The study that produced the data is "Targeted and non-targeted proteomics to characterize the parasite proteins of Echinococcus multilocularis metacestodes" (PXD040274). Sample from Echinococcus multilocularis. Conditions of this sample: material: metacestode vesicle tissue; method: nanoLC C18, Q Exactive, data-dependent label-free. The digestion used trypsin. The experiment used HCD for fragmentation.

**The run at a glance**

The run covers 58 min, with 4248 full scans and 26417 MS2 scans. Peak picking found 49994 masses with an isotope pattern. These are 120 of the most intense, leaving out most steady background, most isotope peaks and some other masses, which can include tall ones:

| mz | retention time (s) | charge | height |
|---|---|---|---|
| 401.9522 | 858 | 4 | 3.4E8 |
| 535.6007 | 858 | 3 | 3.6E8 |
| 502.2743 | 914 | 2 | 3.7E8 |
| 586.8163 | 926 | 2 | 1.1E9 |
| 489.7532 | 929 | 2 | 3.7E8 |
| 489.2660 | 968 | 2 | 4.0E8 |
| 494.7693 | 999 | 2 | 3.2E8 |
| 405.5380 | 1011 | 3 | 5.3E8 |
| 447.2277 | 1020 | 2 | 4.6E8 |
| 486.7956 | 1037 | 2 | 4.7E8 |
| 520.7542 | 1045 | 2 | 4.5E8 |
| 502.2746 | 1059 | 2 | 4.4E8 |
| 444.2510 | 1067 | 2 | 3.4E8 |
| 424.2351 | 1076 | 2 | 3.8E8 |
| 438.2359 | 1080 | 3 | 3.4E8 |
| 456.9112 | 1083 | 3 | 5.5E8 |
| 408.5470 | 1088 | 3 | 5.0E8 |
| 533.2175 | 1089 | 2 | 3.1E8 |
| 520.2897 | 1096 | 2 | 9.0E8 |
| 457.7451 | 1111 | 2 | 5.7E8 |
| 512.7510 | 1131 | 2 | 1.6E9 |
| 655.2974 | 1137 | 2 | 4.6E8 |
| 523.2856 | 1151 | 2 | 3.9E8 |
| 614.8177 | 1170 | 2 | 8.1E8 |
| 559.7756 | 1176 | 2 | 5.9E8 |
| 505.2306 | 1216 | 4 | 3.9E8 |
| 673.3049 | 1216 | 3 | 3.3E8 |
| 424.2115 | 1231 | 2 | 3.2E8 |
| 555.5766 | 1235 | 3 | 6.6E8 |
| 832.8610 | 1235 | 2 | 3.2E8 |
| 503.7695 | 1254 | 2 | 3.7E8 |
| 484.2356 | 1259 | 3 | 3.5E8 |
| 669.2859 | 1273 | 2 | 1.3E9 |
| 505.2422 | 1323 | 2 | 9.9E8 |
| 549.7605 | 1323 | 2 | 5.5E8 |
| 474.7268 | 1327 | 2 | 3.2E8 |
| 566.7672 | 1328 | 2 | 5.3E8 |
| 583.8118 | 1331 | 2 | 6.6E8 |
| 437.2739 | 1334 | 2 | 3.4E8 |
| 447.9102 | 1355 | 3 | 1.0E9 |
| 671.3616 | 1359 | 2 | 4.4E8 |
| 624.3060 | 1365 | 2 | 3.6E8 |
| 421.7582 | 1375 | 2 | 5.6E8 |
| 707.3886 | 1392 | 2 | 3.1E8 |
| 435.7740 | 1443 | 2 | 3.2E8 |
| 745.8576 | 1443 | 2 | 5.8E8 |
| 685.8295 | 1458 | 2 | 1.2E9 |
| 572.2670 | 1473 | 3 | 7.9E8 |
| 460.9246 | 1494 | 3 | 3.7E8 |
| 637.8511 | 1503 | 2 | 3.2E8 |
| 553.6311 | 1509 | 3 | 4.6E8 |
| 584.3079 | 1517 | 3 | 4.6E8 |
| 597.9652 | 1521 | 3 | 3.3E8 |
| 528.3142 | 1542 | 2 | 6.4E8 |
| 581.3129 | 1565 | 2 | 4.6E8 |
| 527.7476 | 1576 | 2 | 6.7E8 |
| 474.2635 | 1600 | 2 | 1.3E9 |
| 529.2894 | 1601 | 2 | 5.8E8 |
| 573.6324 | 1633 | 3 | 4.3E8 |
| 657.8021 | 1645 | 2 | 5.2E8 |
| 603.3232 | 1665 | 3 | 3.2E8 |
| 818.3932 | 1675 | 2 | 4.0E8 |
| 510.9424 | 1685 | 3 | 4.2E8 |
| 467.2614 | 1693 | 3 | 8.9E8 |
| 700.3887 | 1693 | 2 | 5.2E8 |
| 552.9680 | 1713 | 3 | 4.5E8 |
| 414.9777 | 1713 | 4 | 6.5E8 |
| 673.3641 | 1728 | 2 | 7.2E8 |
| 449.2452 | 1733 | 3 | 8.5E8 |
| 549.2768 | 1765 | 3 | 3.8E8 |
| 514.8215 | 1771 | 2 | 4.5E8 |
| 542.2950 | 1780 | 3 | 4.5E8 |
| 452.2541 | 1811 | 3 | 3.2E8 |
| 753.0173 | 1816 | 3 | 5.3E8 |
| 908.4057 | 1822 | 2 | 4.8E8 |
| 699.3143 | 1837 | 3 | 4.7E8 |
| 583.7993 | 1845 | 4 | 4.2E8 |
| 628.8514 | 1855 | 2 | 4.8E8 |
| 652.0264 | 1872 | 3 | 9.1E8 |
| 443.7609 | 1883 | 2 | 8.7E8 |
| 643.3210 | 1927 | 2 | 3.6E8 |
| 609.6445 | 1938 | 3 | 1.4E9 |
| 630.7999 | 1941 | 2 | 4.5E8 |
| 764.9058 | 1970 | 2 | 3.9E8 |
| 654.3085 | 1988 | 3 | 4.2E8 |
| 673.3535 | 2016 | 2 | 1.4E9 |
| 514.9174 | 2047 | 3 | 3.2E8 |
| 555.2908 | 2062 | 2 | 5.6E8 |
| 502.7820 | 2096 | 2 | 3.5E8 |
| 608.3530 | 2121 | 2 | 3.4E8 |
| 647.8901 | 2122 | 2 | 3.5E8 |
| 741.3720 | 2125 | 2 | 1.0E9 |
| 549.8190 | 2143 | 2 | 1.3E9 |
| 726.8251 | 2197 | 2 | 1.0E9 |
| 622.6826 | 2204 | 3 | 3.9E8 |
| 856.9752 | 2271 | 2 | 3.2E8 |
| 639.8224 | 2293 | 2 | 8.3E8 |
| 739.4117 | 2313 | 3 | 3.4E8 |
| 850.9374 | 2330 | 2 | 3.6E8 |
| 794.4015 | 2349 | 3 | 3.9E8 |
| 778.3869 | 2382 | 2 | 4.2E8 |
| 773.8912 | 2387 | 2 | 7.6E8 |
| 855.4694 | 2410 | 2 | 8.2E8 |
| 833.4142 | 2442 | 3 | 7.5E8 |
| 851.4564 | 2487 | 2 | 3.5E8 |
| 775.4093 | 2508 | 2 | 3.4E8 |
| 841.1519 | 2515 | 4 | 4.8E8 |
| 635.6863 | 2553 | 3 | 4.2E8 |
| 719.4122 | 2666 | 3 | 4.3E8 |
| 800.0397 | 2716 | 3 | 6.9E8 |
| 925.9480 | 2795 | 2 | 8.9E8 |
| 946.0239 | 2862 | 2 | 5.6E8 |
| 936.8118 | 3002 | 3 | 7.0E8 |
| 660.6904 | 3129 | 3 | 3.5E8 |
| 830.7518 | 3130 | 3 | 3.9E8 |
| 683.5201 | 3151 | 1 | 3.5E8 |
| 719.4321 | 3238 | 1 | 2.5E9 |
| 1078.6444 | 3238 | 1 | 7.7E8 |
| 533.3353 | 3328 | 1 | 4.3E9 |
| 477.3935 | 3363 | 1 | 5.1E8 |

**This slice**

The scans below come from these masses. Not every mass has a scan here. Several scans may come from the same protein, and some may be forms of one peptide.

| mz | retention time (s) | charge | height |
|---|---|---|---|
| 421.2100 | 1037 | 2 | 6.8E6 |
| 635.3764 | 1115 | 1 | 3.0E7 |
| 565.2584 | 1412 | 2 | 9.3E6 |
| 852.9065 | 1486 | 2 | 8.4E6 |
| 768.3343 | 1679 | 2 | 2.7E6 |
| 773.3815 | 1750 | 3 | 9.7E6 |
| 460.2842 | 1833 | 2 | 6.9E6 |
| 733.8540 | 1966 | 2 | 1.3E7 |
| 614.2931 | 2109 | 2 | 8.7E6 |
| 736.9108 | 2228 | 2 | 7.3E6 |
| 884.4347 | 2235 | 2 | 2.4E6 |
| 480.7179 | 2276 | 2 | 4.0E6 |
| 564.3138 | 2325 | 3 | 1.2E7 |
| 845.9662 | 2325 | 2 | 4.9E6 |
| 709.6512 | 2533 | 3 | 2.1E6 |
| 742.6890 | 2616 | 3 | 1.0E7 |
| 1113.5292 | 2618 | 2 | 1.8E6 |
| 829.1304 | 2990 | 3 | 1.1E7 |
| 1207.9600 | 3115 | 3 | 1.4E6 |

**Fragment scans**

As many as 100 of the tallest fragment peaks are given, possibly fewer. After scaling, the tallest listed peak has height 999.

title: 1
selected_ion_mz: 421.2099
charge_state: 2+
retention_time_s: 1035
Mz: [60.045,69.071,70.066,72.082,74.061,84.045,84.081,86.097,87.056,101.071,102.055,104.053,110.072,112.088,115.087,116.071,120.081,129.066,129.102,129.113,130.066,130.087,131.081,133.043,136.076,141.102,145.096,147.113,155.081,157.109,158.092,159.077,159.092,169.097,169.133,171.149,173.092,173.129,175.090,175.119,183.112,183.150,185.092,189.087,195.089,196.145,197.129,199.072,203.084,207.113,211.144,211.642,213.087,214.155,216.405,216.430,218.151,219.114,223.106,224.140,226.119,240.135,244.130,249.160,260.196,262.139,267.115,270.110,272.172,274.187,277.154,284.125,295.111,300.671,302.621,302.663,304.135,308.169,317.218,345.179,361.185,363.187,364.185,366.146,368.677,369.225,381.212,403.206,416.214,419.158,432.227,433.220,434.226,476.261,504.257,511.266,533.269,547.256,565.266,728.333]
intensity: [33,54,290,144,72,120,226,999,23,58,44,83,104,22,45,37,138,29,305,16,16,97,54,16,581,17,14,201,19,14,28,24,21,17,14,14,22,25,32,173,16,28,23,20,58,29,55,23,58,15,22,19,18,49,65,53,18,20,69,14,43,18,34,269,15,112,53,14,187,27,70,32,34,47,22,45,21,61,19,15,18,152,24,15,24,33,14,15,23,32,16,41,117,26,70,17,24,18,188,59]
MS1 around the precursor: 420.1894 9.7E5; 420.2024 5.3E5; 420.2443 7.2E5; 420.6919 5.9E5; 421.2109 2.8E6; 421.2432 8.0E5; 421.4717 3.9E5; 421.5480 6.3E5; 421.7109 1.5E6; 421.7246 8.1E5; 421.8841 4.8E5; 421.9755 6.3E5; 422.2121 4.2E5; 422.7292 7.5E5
Best candidate: IYMATDK
ID confidence: 99%
Protein: Polypeptide N-acetylgalactosaminyltransferase (A0A068Y8M7)
What each peak is:
* 86.10 = imm. L/I
* 136.08 = imm. Y
* 129.10 = y1-H2O+
* 249.16 = a2+
* 84.08 = imm. K-NH3
* 147.11 = y1+
* 565.27 = y5+
* 363.19 = y3+
* 434.23 = y4+
* 262.14 = y2+
* 130.09 = y1-NH3+
* 104.05 = imm. M
* 74.06 = imm. T
* 277.15 = b2+
* 728.33 = y6+
* 203.08 = int MA
* 267.12 = int YM-CO
* 244.13 = y2-H2O+
* 295.11 = int YM
* 419.16 = int MATD
* 175.09 = int MA-CO
* 416.21 = y4-H2O+
* 173.09 = int AT
* 304.14 = int MAT
* 155.08 = int AT-H2O
* 547.26 = y5-H2O+
* 345.18 = y3-H2O+
* 366.15 = int YMA
* 145.10 = int AT-CO

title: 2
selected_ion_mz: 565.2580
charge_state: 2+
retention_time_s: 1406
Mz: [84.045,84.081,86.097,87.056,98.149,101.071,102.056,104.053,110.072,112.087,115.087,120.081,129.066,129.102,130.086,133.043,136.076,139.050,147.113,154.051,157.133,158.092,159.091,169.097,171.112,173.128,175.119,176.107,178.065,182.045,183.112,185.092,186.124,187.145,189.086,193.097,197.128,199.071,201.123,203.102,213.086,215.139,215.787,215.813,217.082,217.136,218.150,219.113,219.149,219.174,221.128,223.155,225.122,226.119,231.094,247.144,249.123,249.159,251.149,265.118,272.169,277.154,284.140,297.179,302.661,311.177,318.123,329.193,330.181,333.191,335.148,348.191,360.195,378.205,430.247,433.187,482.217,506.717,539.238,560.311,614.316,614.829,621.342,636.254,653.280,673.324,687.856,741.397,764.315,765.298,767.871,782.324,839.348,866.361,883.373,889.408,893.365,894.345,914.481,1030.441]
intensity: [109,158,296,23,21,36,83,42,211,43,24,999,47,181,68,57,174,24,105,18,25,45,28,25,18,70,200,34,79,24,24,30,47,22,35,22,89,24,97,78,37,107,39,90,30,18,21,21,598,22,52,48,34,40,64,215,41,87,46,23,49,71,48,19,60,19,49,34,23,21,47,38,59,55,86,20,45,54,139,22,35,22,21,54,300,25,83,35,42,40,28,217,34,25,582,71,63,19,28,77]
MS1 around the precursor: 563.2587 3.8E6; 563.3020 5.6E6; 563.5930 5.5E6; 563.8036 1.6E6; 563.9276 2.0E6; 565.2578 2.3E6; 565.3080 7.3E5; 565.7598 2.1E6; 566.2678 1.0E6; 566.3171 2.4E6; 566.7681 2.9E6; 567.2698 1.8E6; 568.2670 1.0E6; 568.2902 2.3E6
Best candidate: VFTENGFC(cam)R
ID confidence: 99%
Protein: Polypeptide N-acetylgalactosaminyltransferase (A0A068Y8M7)
What each peak is:
* 120.08 = imm. F
* 219.15 = a2+
* 883.37 = y7+
* 653.28 = y5+
* 782.32 = y6+
* 247.14 = b2+
* 175.12 = y1+
* 539.24 = y4+
* 84.05 = imm. E-H2O
* 102.06 = imm. E
* 1030.44 = y8+
* 133.04 = imm. C(cam)
* 636.25 = y5-NH3+
* 506.72 = y8-H2O++
* 221.13 = int FT-CO
* 318.12 = y2-NH3+
* 335.15 = y2+
* 158.09 = y1-NH3+
* 482.22 = y3+
* 112.09 = imm. R-NH3
* 764.32 = y6-H2O+
* 249.12 = int FT
* 765.30 = y6-NH3+
* 348.19 = b3+
* 330.18 = b3-H2O+
* 87.06 = imm. N
* 433.19 = y7-H2O++

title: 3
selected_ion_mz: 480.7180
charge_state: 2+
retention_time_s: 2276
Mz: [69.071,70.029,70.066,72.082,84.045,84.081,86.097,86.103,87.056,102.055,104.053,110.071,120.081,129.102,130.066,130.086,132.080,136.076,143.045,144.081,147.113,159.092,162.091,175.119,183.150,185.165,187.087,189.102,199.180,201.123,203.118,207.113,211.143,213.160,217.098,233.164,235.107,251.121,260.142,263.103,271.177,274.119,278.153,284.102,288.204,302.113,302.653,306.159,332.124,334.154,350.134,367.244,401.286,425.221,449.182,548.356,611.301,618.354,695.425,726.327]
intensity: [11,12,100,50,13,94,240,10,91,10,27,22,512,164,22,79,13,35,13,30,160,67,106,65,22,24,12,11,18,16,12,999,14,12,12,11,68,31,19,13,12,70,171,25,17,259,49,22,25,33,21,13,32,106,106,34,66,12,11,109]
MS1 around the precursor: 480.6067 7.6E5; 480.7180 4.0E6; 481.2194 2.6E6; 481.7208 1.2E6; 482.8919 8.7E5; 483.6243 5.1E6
Best candidate: SFDWFMK
ID confidence: 99%
Protein: Polypeptide N-acetylgalactosaminyltransferase (A0A068Y8M7)
What each peak is:
* 207.11 = a2+
* 120.08 = imm. F
* 302.11 = int DW
* 278.15 = y2+
* 129.10 = y1-H2O+
* 147.11 = y1+
* 726.33 = y5+
* 449.18 = int FDW
* 425.22 = y3+
* 84.08 = imm. K-NH3
* 130.09 = y1-NH3+
* 274.12 = int DW-CO
* 235.11 = b2+
* 159.09 = imm. W
* 611.30 = y4+
* 334.15 = int WF
* 104.05 = imm. M
* 332.12 = b3-H2O+
* 306.16 = int WF-CO
* 350.13 = b3+
* 260.14 = y2-H2O+
* 263.10 = int FD
* 217.10 = b2-H2O+

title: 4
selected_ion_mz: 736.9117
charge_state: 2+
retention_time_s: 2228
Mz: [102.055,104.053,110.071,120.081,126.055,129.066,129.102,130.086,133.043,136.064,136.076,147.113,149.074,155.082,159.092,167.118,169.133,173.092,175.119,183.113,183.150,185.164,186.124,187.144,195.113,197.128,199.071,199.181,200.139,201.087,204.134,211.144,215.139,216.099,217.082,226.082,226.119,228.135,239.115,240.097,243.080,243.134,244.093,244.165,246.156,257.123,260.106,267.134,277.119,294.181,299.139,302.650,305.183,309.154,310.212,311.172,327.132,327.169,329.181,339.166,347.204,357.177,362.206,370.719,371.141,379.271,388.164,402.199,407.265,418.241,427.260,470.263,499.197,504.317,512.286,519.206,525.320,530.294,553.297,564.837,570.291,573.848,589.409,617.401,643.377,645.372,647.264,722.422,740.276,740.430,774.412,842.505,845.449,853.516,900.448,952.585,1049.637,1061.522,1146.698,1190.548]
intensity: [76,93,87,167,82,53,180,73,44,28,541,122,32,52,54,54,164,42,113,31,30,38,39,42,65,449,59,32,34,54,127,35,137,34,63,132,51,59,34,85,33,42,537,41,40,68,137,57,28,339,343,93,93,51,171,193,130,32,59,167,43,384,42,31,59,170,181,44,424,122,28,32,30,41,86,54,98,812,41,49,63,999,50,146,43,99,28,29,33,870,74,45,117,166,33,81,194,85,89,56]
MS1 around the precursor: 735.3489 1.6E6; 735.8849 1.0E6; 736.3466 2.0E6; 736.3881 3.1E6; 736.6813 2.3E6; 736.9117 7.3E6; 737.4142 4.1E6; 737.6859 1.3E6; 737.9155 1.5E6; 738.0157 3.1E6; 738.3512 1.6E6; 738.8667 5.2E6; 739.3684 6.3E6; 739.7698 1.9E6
Best candidate: YYPPVIPIPGATGK
ID confidence: 99%
Protein: Polypeptide N-acetylgalactosaminyltransferase (A0A068Y8M7)
What each peak is:
* 573.85 = y12++
* 740.43 = y8+
* 530.29 = y6+
* 136.08 = imm. Y
* 197.13 = int PV
* 407.27 = int PPVI
* 299.14 = a2+
* 294.18 = int PPV
* 1049.64 = y11+
* 129.10 = y1-H2O+
* 310.21 = int PVI
* 853.52 = y9+
* 169.13 = int PV-CO
* 617.40 = int PPVIPI
* 327.13 = b2+
* 204.13 = y2+
* 147.11 = y1+
* 525.32 = y11++
* 305.18 = y3+
* 1146.70 = y12+
* 512.29 = y6-H2O+
* 952.59 = y10+
* 130.09 = y1-NH3+
* 195.11 = int PP
* 167.12 = int PP-CO
* 129.07 = int GA
* 155.08 = int PG
* 226.12 = int PGA
* 564.84 = y12-H2O++
* 643.38 = y7+
* 362.21 = y8-NH3++
* 173.09 = int AT
* 504.32 = int PPVIP
* 186.12 = y2-H2O+
* 211.14 = int IP
* 327.17 = int PGAT
* 370.72 = y8++
* 183.15 = int IP-CO
* 722.42 = y8-H2O+
* 427.26 = y9++

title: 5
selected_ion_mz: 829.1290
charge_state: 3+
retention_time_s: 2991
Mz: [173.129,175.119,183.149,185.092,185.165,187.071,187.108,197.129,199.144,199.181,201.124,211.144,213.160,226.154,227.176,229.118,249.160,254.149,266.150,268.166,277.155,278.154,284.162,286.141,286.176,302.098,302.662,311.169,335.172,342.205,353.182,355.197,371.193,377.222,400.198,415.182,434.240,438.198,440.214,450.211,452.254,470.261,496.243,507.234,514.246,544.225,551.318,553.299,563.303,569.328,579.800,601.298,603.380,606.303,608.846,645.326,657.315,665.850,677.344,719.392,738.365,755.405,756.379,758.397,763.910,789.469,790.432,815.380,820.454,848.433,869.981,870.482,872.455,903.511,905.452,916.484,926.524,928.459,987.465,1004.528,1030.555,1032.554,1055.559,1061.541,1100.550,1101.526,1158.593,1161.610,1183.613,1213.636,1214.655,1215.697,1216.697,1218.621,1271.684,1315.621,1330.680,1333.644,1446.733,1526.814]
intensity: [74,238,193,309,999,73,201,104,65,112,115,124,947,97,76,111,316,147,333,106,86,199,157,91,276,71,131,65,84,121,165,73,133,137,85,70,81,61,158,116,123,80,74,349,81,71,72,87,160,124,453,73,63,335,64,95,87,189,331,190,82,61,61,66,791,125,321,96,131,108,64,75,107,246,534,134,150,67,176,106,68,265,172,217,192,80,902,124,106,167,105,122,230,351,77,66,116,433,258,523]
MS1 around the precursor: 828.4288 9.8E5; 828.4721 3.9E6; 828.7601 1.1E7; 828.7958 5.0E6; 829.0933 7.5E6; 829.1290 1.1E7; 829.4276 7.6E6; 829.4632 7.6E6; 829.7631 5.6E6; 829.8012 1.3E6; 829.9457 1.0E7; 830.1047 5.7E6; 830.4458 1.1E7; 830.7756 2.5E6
Best candidate: YLPSVSVVIPVFQEHWTTLLR isolated at M+1
ID confidence: 99%
Protein: Polypeptide N-acetylgalactosaminyltransferase (A0A068Y8M7)
What each peak is:
* 763.91 = y12++
* 1526.81 = y12+
* 249.16 = a2+
* 175.12 = y1+
* 665.85 = y10++
* 1055.56 = y8+
* 926.52 = y7+
* 820.45 = y13++
* 789.47 = y6+
* 1330.68 = y10+
* 1183.61 = y9+
* 277.16 = b2+
* 870.48 = y14++ M+1
* 869.98 = y14++
* 603.38 = y5+
* 755.41 = y12-NH3++

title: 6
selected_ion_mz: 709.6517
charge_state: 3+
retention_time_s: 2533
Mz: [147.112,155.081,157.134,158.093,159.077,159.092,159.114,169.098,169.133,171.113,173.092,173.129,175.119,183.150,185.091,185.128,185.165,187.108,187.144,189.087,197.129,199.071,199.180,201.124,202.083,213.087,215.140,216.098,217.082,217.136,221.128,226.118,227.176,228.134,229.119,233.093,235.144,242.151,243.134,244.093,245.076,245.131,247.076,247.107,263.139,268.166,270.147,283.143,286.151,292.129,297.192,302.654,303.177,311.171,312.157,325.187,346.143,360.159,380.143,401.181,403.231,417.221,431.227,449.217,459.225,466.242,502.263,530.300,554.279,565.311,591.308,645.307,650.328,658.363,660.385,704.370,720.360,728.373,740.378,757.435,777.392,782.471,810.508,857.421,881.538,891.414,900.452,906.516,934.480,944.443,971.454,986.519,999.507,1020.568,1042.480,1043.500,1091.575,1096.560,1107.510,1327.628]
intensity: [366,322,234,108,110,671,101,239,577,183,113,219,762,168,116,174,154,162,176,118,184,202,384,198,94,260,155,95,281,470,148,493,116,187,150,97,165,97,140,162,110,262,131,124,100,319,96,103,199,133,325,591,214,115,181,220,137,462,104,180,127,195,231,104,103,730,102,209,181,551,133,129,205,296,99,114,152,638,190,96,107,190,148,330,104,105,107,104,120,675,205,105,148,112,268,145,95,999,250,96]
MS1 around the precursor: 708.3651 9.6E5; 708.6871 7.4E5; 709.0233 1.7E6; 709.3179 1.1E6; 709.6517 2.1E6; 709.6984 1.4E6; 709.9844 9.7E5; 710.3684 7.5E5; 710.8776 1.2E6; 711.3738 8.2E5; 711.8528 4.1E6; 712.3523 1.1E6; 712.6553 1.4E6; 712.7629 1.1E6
Best candidate: LMDVWMDQYSEYVYQR isolated at M+1
ID confidence: 99%
Protein: Polypeptide N-acetylgalactosaminyltransferase (A0A068Y8M7)
What each peak is:
* 175.12 = y1+
* 466.24 = y3+
* 944.44 = y7+
* 159.09 = imm. W
* 728.37 = y5+
* 565.31 = y4+
* 217.14 = a2+
* 360.16 = b3+
* 857.42 = y6+
* 245.13 = b2+
* 1107.51 = y8+
* 303.18 = y2+
* 286.15 = y2-NH3+
* 401.18 = int DVW
* 346.14 = int MDV
* 645.31 = b5+
* 158.09 = y1-NH3+
* 449.22 = y3-NH3+
* 380.14 = int YSE
* 459.23 = b4+

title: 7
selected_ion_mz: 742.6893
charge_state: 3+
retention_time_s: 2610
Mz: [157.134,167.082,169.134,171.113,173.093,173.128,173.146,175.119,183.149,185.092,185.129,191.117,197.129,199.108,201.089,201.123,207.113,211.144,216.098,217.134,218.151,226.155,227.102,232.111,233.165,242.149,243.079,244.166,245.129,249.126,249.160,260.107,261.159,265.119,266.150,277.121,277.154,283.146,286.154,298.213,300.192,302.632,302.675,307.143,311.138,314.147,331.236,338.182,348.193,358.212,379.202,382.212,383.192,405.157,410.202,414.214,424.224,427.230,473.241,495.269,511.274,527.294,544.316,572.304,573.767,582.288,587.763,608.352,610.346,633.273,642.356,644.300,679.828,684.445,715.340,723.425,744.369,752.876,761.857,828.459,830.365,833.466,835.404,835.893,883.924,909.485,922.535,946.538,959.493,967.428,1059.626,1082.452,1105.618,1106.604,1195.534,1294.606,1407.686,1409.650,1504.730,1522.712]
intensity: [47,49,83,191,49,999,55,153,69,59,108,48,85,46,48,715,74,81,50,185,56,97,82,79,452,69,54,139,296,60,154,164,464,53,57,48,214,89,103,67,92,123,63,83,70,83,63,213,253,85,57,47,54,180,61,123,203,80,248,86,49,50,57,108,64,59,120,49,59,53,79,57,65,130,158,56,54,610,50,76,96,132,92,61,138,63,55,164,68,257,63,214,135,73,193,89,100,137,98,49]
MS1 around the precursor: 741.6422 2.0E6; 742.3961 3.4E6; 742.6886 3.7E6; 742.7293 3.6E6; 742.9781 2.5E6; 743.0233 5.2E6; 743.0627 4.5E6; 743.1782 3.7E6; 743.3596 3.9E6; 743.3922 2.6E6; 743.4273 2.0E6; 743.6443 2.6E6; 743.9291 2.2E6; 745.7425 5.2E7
Best candidate: TVVC(cam)PFIDVIDHDTFEYR
ID confidence: 99%
Protein: Polypeptide N-acetylgalactosaminyltransferase (A0A068Y8M7)
What each peak is:
* 173.13 = a2+
* 201.12 = b2+
* 967.43 = y7+
* 473.24 = int PFID
* 1082.45 = y8+
* 338.18 = y2+
* 1195.53 = y9+
* 405.16 = int C(cam)PF
* 715.34 = y5+
* 175.12 = y1+
* 883.92 = y14++
* 1409.65 = y11+
* 572.30 = int PFIDV
* 830.37 = y6+
* 835.40 = y13++
* 300.19 = b3+
* 1294.61 = y10+
* 358.21 = int PFI
* 761.86 = y12++
* 1522.71 = y12+
Probable second peptide in the scan: LGANAILGVSLAVC(cam)K/2 at m/z 743.43, with b2+ 171.11, b3+ 242.15, y2+ 307.14, b5+ 427.23, y9+ 946.54, y10+ 1059.63

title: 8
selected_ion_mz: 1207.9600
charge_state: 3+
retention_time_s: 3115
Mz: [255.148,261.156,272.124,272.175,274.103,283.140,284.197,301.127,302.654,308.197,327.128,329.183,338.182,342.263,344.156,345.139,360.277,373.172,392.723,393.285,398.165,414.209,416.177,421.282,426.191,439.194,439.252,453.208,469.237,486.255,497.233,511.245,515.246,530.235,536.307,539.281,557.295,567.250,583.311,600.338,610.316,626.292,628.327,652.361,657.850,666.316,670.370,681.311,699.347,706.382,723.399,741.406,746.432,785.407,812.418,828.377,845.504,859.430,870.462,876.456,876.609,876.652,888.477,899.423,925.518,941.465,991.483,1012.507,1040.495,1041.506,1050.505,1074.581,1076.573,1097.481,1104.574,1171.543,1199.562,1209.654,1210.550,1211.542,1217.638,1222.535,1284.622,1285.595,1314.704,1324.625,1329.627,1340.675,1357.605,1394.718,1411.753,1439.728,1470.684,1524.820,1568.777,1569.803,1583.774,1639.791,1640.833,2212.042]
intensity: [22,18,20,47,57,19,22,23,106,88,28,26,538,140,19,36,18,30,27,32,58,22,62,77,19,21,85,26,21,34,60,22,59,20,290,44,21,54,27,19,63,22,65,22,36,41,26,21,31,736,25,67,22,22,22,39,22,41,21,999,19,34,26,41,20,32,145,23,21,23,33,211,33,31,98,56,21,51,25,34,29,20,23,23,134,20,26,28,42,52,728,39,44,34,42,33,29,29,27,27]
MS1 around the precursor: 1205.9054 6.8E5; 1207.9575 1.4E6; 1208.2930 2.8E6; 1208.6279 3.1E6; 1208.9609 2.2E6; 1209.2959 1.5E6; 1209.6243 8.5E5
Best candidate: AATGDVLLFLDSHVEAGTNWLPPLLDPIVNDYR
ID confidence: 99%
Protein: Polypeptide N-acetylgalactosaminyltransferase (A0A068Y8M7)
What each peak is:
* 876.46 = y7+
* 706.38 = y12++
* 1411.75 = y12+
* 338.18 = y2+
* 536.31 = int PPLLD
* 991.48 = y8+
* 1314.70 = y11+
* 1104.57 = y9+
* 308.20 = int LPP
* 439.25 = int PLLD
* 421.28 = int LPPL
* 741.41 = b8+
* 628.33 = b7+
* 610.32 = b7-H2O+
* 416.18 = b5+
* 497.23 = b6-H2O+
* 515.25 = b6+
* 398.17 = b5-H2O+
* 274.10 = int TGD
* 567.25 = y4+
* 1394.72 = y12-NH3+
* 539.28 = int PIVND
* 1568.78 = b15+
* 859.43 = y7-NH3+
* 666.32 = y5+
* 1439.73 = b14+
* 345.14 = int ATGD
* 657.85 = y11++
* 1524.82 = y13+
* 373.17 = int TGDV
* 1217.64 = y10+
* 1340.68 = b13+
* 453.21 = y3+
* 888.48 = b9+
* 723.40 = b8-H2O+
* 301.13 = int NW
* 414.21 = int NWL
* 870.46 = b9-H2O+
* 439.19 = int DSHV
* 1040.50 = b20-H2O++
* 272.12 = int GDV
* 344.16 = int AGTN
* 283.14 = b4-H2O+

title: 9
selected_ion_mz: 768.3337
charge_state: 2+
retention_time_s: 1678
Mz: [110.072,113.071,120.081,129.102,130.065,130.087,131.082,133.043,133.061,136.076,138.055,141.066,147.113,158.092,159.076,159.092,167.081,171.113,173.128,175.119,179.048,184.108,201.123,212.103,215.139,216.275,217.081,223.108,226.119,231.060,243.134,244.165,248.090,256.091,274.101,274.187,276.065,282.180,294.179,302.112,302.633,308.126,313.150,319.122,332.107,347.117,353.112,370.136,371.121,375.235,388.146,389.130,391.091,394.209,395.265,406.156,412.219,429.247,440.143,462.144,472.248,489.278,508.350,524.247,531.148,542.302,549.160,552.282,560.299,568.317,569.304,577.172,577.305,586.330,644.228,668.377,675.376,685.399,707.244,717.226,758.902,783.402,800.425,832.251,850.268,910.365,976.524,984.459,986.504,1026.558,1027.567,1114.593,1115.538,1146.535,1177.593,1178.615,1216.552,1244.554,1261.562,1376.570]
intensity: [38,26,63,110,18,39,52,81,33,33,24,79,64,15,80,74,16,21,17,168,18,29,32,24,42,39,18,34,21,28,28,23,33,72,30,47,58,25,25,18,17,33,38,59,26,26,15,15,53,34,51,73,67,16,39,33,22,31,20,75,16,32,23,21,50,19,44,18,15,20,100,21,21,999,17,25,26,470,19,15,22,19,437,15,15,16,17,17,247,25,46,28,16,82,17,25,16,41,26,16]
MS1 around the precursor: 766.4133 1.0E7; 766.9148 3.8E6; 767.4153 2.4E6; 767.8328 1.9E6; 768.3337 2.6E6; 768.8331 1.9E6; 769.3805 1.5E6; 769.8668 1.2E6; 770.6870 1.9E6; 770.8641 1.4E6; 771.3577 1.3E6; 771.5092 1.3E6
Best candidate: GTDDC(cam)WDVPNTVR isolated at M+1
ID confidence: 99%
Protein: Polypeptide N-acetylgalactosaminyltransferase (A0A068Y8M7)
What each peak is:
* 586.33 = y5+
* 685.40 = y6+
* 800.43 = y7+
* 986.50 = y8+
* 175.12 = y1+
* 569.30 = y5-NH3+
* 1146.54 = y9+
* 133.04 = imm. C(cam)
* 159.08 = b2+
* 141.07 = b2-H2O+
* 462.14 = int DC(cam)W
* 159.09 = imm. W
* 389.13 = b4+
* 256.09 = b3-H2O+
* 391.09 = int DDC(cam)
* 319.12 = int C(cam)W-CO
* 276.07 = int DC(cam)
* 371.12 = b4-H2O+
* 131.08 = a2+
* 531.15 = b5-H2O+
* 274.19 = y2+
* 549.16 = b5+
* 313.15 = int PNT
* 375.24 = y3+
* 489.28 = y4+
* 201.12 = int TV
* 274.10 = b3+
* 184.11 = int PN-CO
* 231.06 = int DD
* 347.12 = int C(cam)W
* 1261.56 = y10+
* 332.11 = int TDD
* 668.38 = y6-NH3+
* 212.10 = int PN
* 412.22 = int VPNT
* 577.17 = int DDC(cam)W
* 568.32 = y5-H2O+
* 783.40 = y7-NH3+
* 217.08 = int TD
* 302.11 = int WD
* 173.13 = int TV-CO
* 472.25 = y4-NH3+
* 850.27 = b7+
* 717.23 = b6-H2O+
* 832.25 = b7-H2O+
* 158.09 = y1-NH3+

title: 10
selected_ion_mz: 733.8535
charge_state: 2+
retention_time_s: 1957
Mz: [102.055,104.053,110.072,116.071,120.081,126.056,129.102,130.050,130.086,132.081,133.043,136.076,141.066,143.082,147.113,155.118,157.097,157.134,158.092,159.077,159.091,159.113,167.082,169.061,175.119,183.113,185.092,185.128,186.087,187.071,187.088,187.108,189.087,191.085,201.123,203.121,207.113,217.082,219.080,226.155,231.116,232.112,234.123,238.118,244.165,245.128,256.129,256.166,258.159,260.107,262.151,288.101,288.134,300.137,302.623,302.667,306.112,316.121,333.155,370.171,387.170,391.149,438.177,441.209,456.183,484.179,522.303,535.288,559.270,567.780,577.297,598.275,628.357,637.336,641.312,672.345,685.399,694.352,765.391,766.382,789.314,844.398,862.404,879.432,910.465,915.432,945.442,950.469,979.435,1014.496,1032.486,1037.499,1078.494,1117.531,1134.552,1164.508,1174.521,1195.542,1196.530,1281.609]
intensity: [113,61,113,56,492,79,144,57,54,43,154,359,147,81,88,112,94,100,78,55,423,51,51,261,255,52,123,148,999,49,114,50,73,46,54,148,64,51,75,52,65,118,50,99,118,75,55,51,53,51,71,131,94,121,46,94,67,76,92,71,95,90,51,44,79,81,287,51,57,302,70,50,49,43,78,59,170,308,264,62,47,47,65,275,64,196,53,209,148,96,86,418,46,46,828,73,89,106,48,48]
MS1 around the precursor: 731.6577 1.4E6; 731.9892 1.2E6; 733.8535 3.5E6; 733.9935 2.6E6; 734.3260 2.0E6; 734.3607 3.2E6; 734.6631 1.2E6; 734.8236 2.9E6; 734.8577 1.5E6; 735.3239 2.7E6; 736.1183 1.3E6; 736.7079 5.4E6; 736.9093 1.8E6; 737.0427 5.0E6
Best candidate: ANFPSANAGDFLSR
ID confidence: 99%
Protein: Polypeptide N-acetylgalactosaminyltransferase (A0A068Y8M7)
What each peak is:
* 186.09 = b2+
* 1134.55 = y11+
* 120.08 = imm. F
* 1037.50 = y10+
* 694.35 = y6+
* 567.78 = y11++
* 522.30 = y4+
* 879.43 = y8+
* 765.39 = y7+
* 169.06 = b2-NH3+
* 175.12 = y1+
* 950.47 = y9+
* 141.07 = int SA-H2O
* 185.09 = int PS
* 238.12 = int PSA-H2O
* 157.10 = int PS-CO
* 333.16 = b3+
* 158.09 = a2+
* 641.31 = y12++
* 245.13 = y2-NH3+
* 370.17 = int PSAN
* 262.15 = y2+
* 862.40 = y8-NH3+
* 559.27 = y11-NH3++
* 159.08 = int SA
* 256.13 = int PSA
* 201.12 = int LS
* 183.11 = int LS-H2O
* 167.08 = int PS-H2O
* 1117.53 = y11-NH3+
* 441.21 = int PSANA
* 637.34 = y5+
Probable second peptide in the scan: EGEWVSMSVYSTGDHYGAPK/3 at m/z 733.99, with y1+ 147.11, b2+ 187.07, y2+ 244.17, y5+ 535.29, y6+ 672.35, y8+ 844.40, y9+ 945.44, y11+ 1195.54

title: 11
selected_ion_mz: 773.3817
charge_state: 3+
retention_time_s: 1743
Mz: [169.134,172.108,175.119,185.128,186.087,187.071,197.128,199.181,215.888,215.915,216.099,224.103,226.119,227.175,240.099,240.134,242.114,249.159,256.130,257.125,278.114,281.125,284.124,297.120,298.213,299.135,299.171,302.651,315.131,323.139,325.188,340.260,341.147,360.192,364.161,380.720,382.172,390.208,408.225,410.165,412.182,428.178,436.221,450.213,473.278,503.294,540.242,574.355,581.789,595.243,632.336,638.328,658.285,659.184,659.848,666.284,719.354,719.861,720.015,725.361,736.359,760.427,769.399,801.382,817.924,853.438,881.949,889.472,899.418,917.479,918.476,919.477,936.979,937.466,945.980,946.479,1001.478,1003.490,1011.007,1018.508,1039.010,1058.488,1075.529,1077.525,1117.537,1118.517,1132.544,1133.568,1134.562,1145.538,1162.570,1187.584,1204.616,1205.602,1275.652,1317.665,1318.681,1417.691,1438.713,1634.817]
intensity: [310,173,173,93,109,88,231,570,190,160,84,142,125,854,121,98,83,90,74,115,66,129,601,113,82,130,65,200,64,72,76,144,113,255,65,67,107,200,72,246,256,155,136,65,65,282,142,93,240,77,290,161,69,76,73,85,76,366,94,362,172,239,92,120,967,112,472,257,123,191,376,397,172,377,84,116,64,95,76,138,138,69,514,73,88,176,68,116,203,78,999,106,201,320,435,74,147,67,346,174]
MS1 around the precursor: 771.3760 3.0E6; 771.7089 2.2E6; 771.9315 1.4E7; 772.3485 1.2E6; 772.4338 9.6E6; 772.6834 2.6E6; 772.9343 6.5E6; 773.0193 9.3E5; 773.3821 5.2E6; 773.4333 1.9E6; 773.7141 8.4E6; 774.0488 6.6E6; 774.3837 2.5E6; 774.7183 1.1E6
Best candidate: SGPGEQGAPVYLSGEEKELSQR
ID confidence: 99%
Protein: Polypeptide N-acetylgalactosaminyltransferase (A0A068Y8M7)
What each peak is:
* 1162.57 = y10+
* 817.92 = y14++
* 284.12 = int PGE
* 1075.53 = y9+
* 881.95 = y16++
* 1275.65 = y11+
* 937.47 = y17-NH3++
* 719.86 = y12++
* 725.36 = y20+++
* 1438.71 = y12+
* 169.13 = int PV-CO
* 632.34 = y5+
* 503.29 = y4+
* 889.47 = y7+
* 412.18 = int PGEQ
* 360.19 = int PVY
* 410.17 = b5-H2O+
* 581.79 = y10++
* 760.43 = y6+
* 197.13 = int PV
* 390.21 = y3+
* 1634.82 = y14+
* 175.12 = y1+
* 936.98 = y17-H2O++
* 638.33 = y11++
* 428.18 = b5+
* 540.24 = int PGEQGA
* 224.10 = b3-H2O+
* 1039.01 = y19++
* 1018.51 = y8+
* 299.14 = b4+
* 281.13 = b4-H2O+
* 226.12 = int GAP
* 899.42 = b18-H2O++
* 946.48 = y17++ M+1
* 257.13 = int QGA
* 341.15 = int GPGE
* 297.12 = int GEQ-H2O
* 853.44 = y15++
* 186.09 = int QG
* 769.40 = y13++
* 187.07 = int GE
* 666.28 = b8-H2O+
* 216.10 = int SQ
* 945.98 = y17++
* 242.11 = b3+
* 1145.54 = y10-NH3+
* 595.24 = b7-H2O+
* 325.19 = int GAPV
* 380.72 = y6++
* 473.28 = int PVYL
* 315.13 = int GEQ
* 1001.48 = y8-NH3+

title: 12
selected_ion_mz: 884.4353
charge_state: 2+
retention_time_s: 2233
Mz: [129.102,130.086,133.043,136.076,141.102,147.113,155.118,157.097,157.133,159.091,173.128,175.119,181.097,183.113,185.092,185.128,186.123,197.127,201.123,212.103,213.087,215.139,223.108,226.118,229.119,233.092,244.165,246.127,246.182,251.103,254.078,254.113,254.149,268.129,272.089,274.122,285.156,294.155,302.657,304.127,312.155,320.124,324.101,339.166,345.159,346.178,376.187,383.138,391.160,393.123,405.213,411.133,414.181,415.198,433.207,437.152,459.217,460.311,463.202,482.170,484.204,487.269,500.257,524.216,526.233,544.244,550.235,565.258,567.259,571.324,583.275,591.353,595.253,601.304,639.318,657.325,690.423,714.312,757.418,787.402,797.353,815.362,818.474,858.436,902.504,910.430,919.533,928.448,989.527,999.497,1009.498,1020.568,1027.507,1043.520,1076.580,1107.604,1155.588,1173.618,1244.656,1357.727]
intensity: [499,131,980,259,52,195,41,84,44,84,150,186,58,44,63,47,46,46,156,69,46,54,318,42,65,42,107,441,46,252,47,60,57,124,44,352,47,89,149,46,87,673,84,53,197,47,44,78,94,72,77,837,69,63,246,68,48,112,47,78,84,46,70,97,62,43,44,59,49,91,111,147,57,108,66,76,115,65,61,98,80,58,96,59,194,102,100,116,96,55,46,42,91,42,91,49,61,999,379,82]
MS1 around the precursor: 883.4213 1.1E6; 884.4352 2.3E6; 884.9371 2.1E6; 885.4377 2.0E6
Best candidate: SYC(cam)IAPSSPDVMTLVK
ID confidence: 99%
Protein: Polypeptide N-acetylgalactosaminyltransferase (A0A068Y8M7)
What each peak is:
* 1173.62 = y11+
* 133.04 = imm. C(cam)
* 411.13 = b3+
* 129.10 = y1-H2O+
* 1244.66 = y12+
* 223.11 = a2+
* 136.08 = imm. Y
* 251.10 = b2+
* 345.16 = int C(cam)IA
* 147.11 = y1+
* 902.50 = y8+
* 591.35 = y5+
* 130.09 = y1-NH3+
* 690.42 = y6+
* 460.31 = y4+
* 583.28 = int PSSPDV
* 524.22 = b4+
* 989.53 = y9+
* 312.16 = int PDV
* 484.20 = int PSSPD
* 1357.73 = y13+
* 383.14 = a3+
* 657.33 = int PDVMTL
* 393.12 = b3-H2O+
* 595.25 = b5+
* 567.26 = a5+
* 346.18 = int MTL
* 246.18 = y2+
* 544.24 = int PDVMT
* 233.09 = b2-H2O+

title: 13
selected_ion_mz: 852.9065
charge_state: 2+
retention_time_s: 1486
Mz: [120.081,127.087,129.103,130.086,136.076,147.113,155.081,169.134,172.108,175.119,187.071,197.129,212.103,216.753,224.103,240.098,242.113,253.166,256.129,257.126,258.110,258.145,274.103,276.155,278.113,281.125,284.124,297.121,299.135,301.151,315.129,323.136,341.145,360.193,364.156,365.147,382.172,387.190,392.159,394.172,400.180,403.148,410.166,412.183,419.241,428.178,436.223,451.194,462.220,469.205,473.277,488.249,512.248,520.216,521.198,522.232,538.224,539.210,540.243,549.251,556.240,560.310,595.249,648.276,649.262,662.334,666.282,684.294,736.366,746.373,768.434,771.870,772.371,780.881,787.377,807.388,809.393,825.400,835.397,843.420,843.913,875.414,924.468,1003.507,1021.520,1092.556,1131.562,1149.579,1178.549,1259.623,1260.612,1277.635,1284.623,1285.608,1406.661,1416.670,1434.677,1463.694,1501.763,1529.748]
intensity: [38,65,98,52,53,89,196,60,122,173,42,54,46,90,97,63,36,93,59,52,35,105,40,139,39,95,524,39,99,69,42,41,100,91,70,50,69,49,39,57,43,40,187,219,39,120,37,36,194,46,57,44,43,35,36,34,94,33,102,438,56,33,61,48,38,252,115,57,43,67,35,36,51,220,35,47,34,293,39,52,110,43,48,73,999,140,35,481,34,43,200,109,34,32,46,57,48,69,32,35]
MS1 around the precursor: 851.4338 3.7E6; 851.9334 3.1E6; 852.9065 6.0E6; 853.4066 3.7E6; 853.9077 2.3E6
Compared with scan 11, this peptide measures about 613.32 Da lighter. Recurring here: that scan's b3+, b4+ and b5+. Moved by the same mass: scan 11's y7+ to 276.16 (y2+ here), y10+ to 549.25 (y5+ here), y11+ to 662.33 (y6+ here), y12+ to 825.40 (y7+ here).
Best candidate: SGPGEQGAPVYLSGEEK
ID confidence: 99%
Protein: Polypeptide N-acetylgalactosaminyltransferase (A0A068Y8M7)
What each peak is:
* 1021.52 = y9+
* 284.12 = int PGE
* 1149.58 = y11+
* 549.25 = y5+
* 825.40 = y7+
* 662.33 = y6+
* 780.88 = y15++
* 412.18 = int PGEQ
* 1260.61 = y12-NH3+
* 155.08 = int GP
* 462.22 = y4+
* 410.17 = b5-H2O+
* 1092.56 = y10+
* 276.16 = y2+
* 428.18 = b5+
* 666.28 = b8-H2O+
* 1277.64 = y12+
* 258.15 = y2-H2O+
* 540.24 = int PGEQGA
* 341.15 = int GPGE
* 299.14 = b4+
* 129.10 = y1-H2O+
* 224.10 = b3-H2O+
* 281.13 = b4-H2O+
* 538.22 = b6-H2O+
* 360.19 = int PVY
* 147.11 = y1+
* 1003.51 = y9-H2O+
* 1463.69 = y14+
* 127.09 = int GP-CO
* 240.10 = int EQ-H2O
* 595.25 = b7-H2O+
* 169.13 = int PV-CO
* 473.28 = int PVYL
* 684.29 = b8+
* 556.24 = b6+
* 197.13 = int PV
* 136.08 = imm. Y
* 257.13 = int QGA
* 130.09 = y1-NH3+
* 772.37 = y15-NH3++
* 387.19 = y3-H2O+
* 924.47 = y8+
* 807.39 = y7-H2O+
* 212.10 = int GPG
* 469.21 = int PGEQG
* 1259.62 = y12-H2O+
* 400.18 = a5+
* 315.13 = int GEQ
* 187.07 = int GE
* 403.15 = int SGEE
* 274.10 = int SGE
* 297.12 = int GEQ-H2O
* 242.11 = b3+
* 771.87 = y15-H2O++
* 258.11 = int EQ
* 1131.56 = y11-H2O+
* 809.39 = y16++
* 539.21 = b6-NH3+
* 560.31 = int PVYLS

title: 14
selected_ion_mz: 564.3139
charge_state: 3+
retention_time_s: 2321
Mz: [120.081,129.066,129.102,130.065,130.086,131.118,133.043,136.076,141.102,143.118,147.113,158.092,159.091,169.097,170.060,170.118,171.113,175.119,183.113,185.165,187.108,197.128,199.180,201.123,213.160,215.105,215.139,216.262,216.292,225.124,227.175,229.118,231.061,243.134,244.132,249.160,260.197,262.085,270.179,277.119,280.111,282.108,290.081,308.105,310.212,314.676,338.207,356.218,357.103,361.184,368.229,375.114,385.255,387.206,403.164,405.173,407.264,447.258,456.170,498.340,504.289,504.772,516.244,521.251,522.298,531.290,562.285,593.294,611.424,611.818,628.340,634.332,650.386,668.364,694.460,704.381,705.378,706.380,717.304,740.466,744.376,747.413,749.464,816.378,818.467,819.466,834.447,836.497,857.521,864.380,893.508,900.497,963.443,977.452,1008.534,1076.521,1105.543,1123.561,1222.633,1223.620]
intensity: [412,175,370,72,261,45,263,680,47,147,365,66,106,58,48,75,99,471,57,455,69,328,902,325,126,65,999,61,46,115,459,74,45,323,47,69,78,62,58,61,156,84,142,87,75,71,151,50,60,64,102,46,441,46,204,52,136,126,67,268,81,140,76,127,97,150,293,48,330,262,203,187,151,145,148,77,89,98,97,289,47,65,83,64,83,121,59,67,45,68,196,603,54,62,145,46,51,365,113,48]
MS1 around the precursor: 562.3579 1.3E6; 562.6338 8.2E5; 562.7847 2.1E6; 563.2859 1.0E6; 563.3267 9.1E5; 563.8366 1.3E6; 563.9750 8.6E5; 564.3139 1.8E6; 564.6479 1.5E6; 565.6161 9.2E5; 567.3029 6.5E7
Best candidate: EIILVDDGSVKDFLK
ID confidence: 99%
Protein: Polypeptide N-acetylgalactosaminyltransferase (A0A068Y8M7)
What each peak is:
* 215.14 = a2+
* 120.08 = imm. F
* 129.10 = y1-H2O+
* 147.11 = y1+
* 1123.56 = y10+
* 243.13 = b2+
* 562.29 = y10++
* 611.82 = y11++
* 130.09 = y1-NH3+
* 893.51 = y8+
* 338.21 = b3-H2O+
* 650.39 = y5+
* 668.36 = y12++
* 1008.53 = y9+
* 504.77 = y9++
* 407.26 = y3+
* 447.26 = y8++
* 819.47 = y7-NH3+
* 225.12 = b2-H2O+
* 1222.63 = y11+
* 260.20 = y2+
* 1105.54 = y10-H2O+
* 356.22 = b3+
* 375.11 = int DDGS

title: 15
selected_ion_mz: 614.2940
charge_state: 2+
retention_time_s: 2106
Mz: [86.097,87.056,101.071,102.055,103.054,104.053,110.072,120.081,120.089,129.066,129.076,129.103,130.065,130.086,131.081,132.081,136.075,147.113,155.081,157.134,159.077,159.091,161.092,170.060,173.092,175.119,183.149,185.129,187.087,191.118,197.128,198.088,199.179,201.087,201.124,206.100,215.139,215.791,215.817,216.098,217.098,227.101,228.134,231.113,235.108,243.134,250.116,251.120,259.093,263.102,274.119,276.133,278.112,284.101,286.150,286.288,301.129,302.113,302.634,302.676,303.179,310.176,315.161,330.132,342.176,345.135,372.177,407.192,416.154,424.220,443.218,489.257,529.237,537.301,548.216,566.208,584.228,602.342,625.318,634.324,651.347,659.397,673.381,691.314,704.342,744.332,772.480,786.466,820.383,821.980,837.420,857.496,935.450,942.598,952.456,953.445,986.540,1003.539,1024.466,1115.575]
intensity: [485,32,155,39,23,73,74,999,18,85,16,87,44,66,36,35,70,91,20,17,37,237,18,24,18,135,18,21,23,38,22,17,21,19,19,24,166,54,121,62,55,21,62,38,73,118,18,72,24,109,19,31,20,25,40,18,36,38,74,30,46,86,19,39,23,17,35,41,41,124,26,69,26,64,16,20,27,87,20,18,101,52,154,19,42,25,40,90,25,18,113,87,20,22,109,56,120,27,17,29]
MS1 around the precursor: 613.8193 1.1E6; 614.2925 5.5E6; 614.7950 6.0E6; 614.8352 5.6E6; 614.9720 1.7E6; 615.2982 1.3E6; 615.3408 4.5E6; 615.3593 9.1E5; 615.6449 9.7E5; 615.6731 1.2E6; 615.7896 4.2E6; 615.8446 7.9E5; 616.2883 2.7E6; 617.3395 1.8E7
Best candidate: GAFDWNLNYK
ID confidence: 99%
Protein: Polypeptide N-acetylgalactosaminyltransferase (A0A068Y8M7)
What each peak is:
* 120.08 = imm. F
* 86.10 = imm. L/I
* 159.09 = imm. W
* 101.07 = a2+
* 424.22 = y3+
* 837.42 = y6+
* 952.46 = y7+
* 263.10 = int FD
* 651.35 = y5+
* 147.11 = y1+
* 129.10 = y1-H2O+
* 310.18 = y2+
* 129.07 = b2+
* 235.11 = int FD-CO
* 136.08 = imm. Y
* 130.09 = y1-NH3+
* 537.30 = y4+
* 228.13 = int NL
* 407.19 = y3-NH3+
* 416.15 = int DWN
* 302.11 = int DW
* 301.13 = int WN
* 87.06 = imm. N
* 276.13 = b3+
* 529.24 = int DWNL
* 342.18 = int NLN
* 278.11 = int NY
* 274.12 = int DW-CO
* 634.32 = y5-NH3+

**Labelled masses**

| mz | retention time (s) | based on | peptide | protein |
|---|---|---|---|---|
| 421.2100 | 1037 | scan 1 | IYMATDK | Polypeptide N-acetylgalactosaminyltransferase (A0A068Y8M7) |
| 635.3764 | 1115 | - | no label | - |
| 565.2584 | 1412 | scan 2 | VFTENGFC(cam)R | Polypeptide N-acetylgalactosaminyltransferase (A0A068Y8M7) |
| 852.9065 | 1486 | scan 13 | SGPGEQGAPVYLSGEEK | Polypeptide N-acetylgalactosaminyltransferase (A0A068Y8M7) |
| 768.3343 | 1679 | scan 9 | GTDDC(cam)WDVPNTVR isolated at M+1 | Polypeptide N-acetylgalactosaminyltransferase (A0A068Y8M7) |
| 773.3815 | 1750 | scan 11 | SGPGEQGAPVYLSGEEKELSQR | Polypeptide N-acetylgalactosaminyltransferase (A0A068Y8M7) |
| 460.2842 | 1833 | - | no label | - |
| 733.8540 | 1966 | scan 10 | ANFPSANAGDFLSR | Polypeptide N-acetylgalactosaminyltransferase (A0A068Y8M7) |
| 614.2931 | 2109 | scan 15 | GAFDWNLNYK | Polypeptide N-acetylgalactosaminyltransferase (A0A068Y8M7) |
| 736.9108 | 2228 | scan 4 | YYPPVIPIPGATGK | Polypeptide N-acetylgalactosaminyltransferase (A0A068Y8M7) |
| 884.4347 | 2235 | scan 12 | SYC(cam)IAPSSPDVMTLVK | Polypeptide N-acetylgalactosaminyltransferase (A0A068Y8M7) |
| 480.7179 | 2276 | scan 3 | SFDWFMK | Polypeptide N-acetylgalactosaminyltransferase (A0A068Y8M7) |
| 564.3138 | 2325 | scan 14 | EIILVDDGSVKDFLK | Polypeptide N-acetylgalactosaminyltransferase (A0A068Y8M7) |
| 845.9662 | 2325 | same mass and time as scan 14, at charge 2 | EIILVDDGSVKDFLK | Polypeptide N-acetylgalactosaminyltransferase (A0A068Y8M7) |
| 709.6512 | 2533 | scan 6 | LMDVWMDQYSEYVYQR isolated at M+1 | Polypeptide N-acetylgalactosaminyltransferase (A0A068Y8M7) |
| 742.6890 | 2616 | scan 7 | TVVC(cam)PFIDVIDHDTFEYR | Polypeptide N-acetylgalactosaminyltransferase (A0A068Y8M7) |
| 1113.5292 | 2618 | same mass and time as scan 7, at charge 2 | TVVC(cam)PFIDVIDHDTFEYR | Polypeptide N-acetylgalactosaminyltransferase (A0A068Y8M7) |
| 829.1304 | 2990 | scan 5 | YLPSVSVVIPVFQEHWTTLLR isolated at M+1 | Polypeptide N-acetylgalactosaminyltransferase (A0A068Y8M7) |
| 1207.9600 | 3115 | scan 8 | AATGDVLLFLDSHVEAGTNWLPPLLDPIVNDYR | Polypeptide N-acetylgalactosaminyltransferase (A0A068Y8M7) |

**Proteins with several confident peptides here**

- Scans 1, 2, 3, 4, 5, 6, 7, 8, 9, 10, 11, 12, 13, 14 and 15: 15 peptides of Polypeptide N-acetylgalactosaminyltransferase (A0A068Y8M7). These scans cover residues 56-86, 114-134, 150-164, 201-251, 259-268, 348-361, 366-381, 407-413, 422-458 and 478-490 of its 611 residues.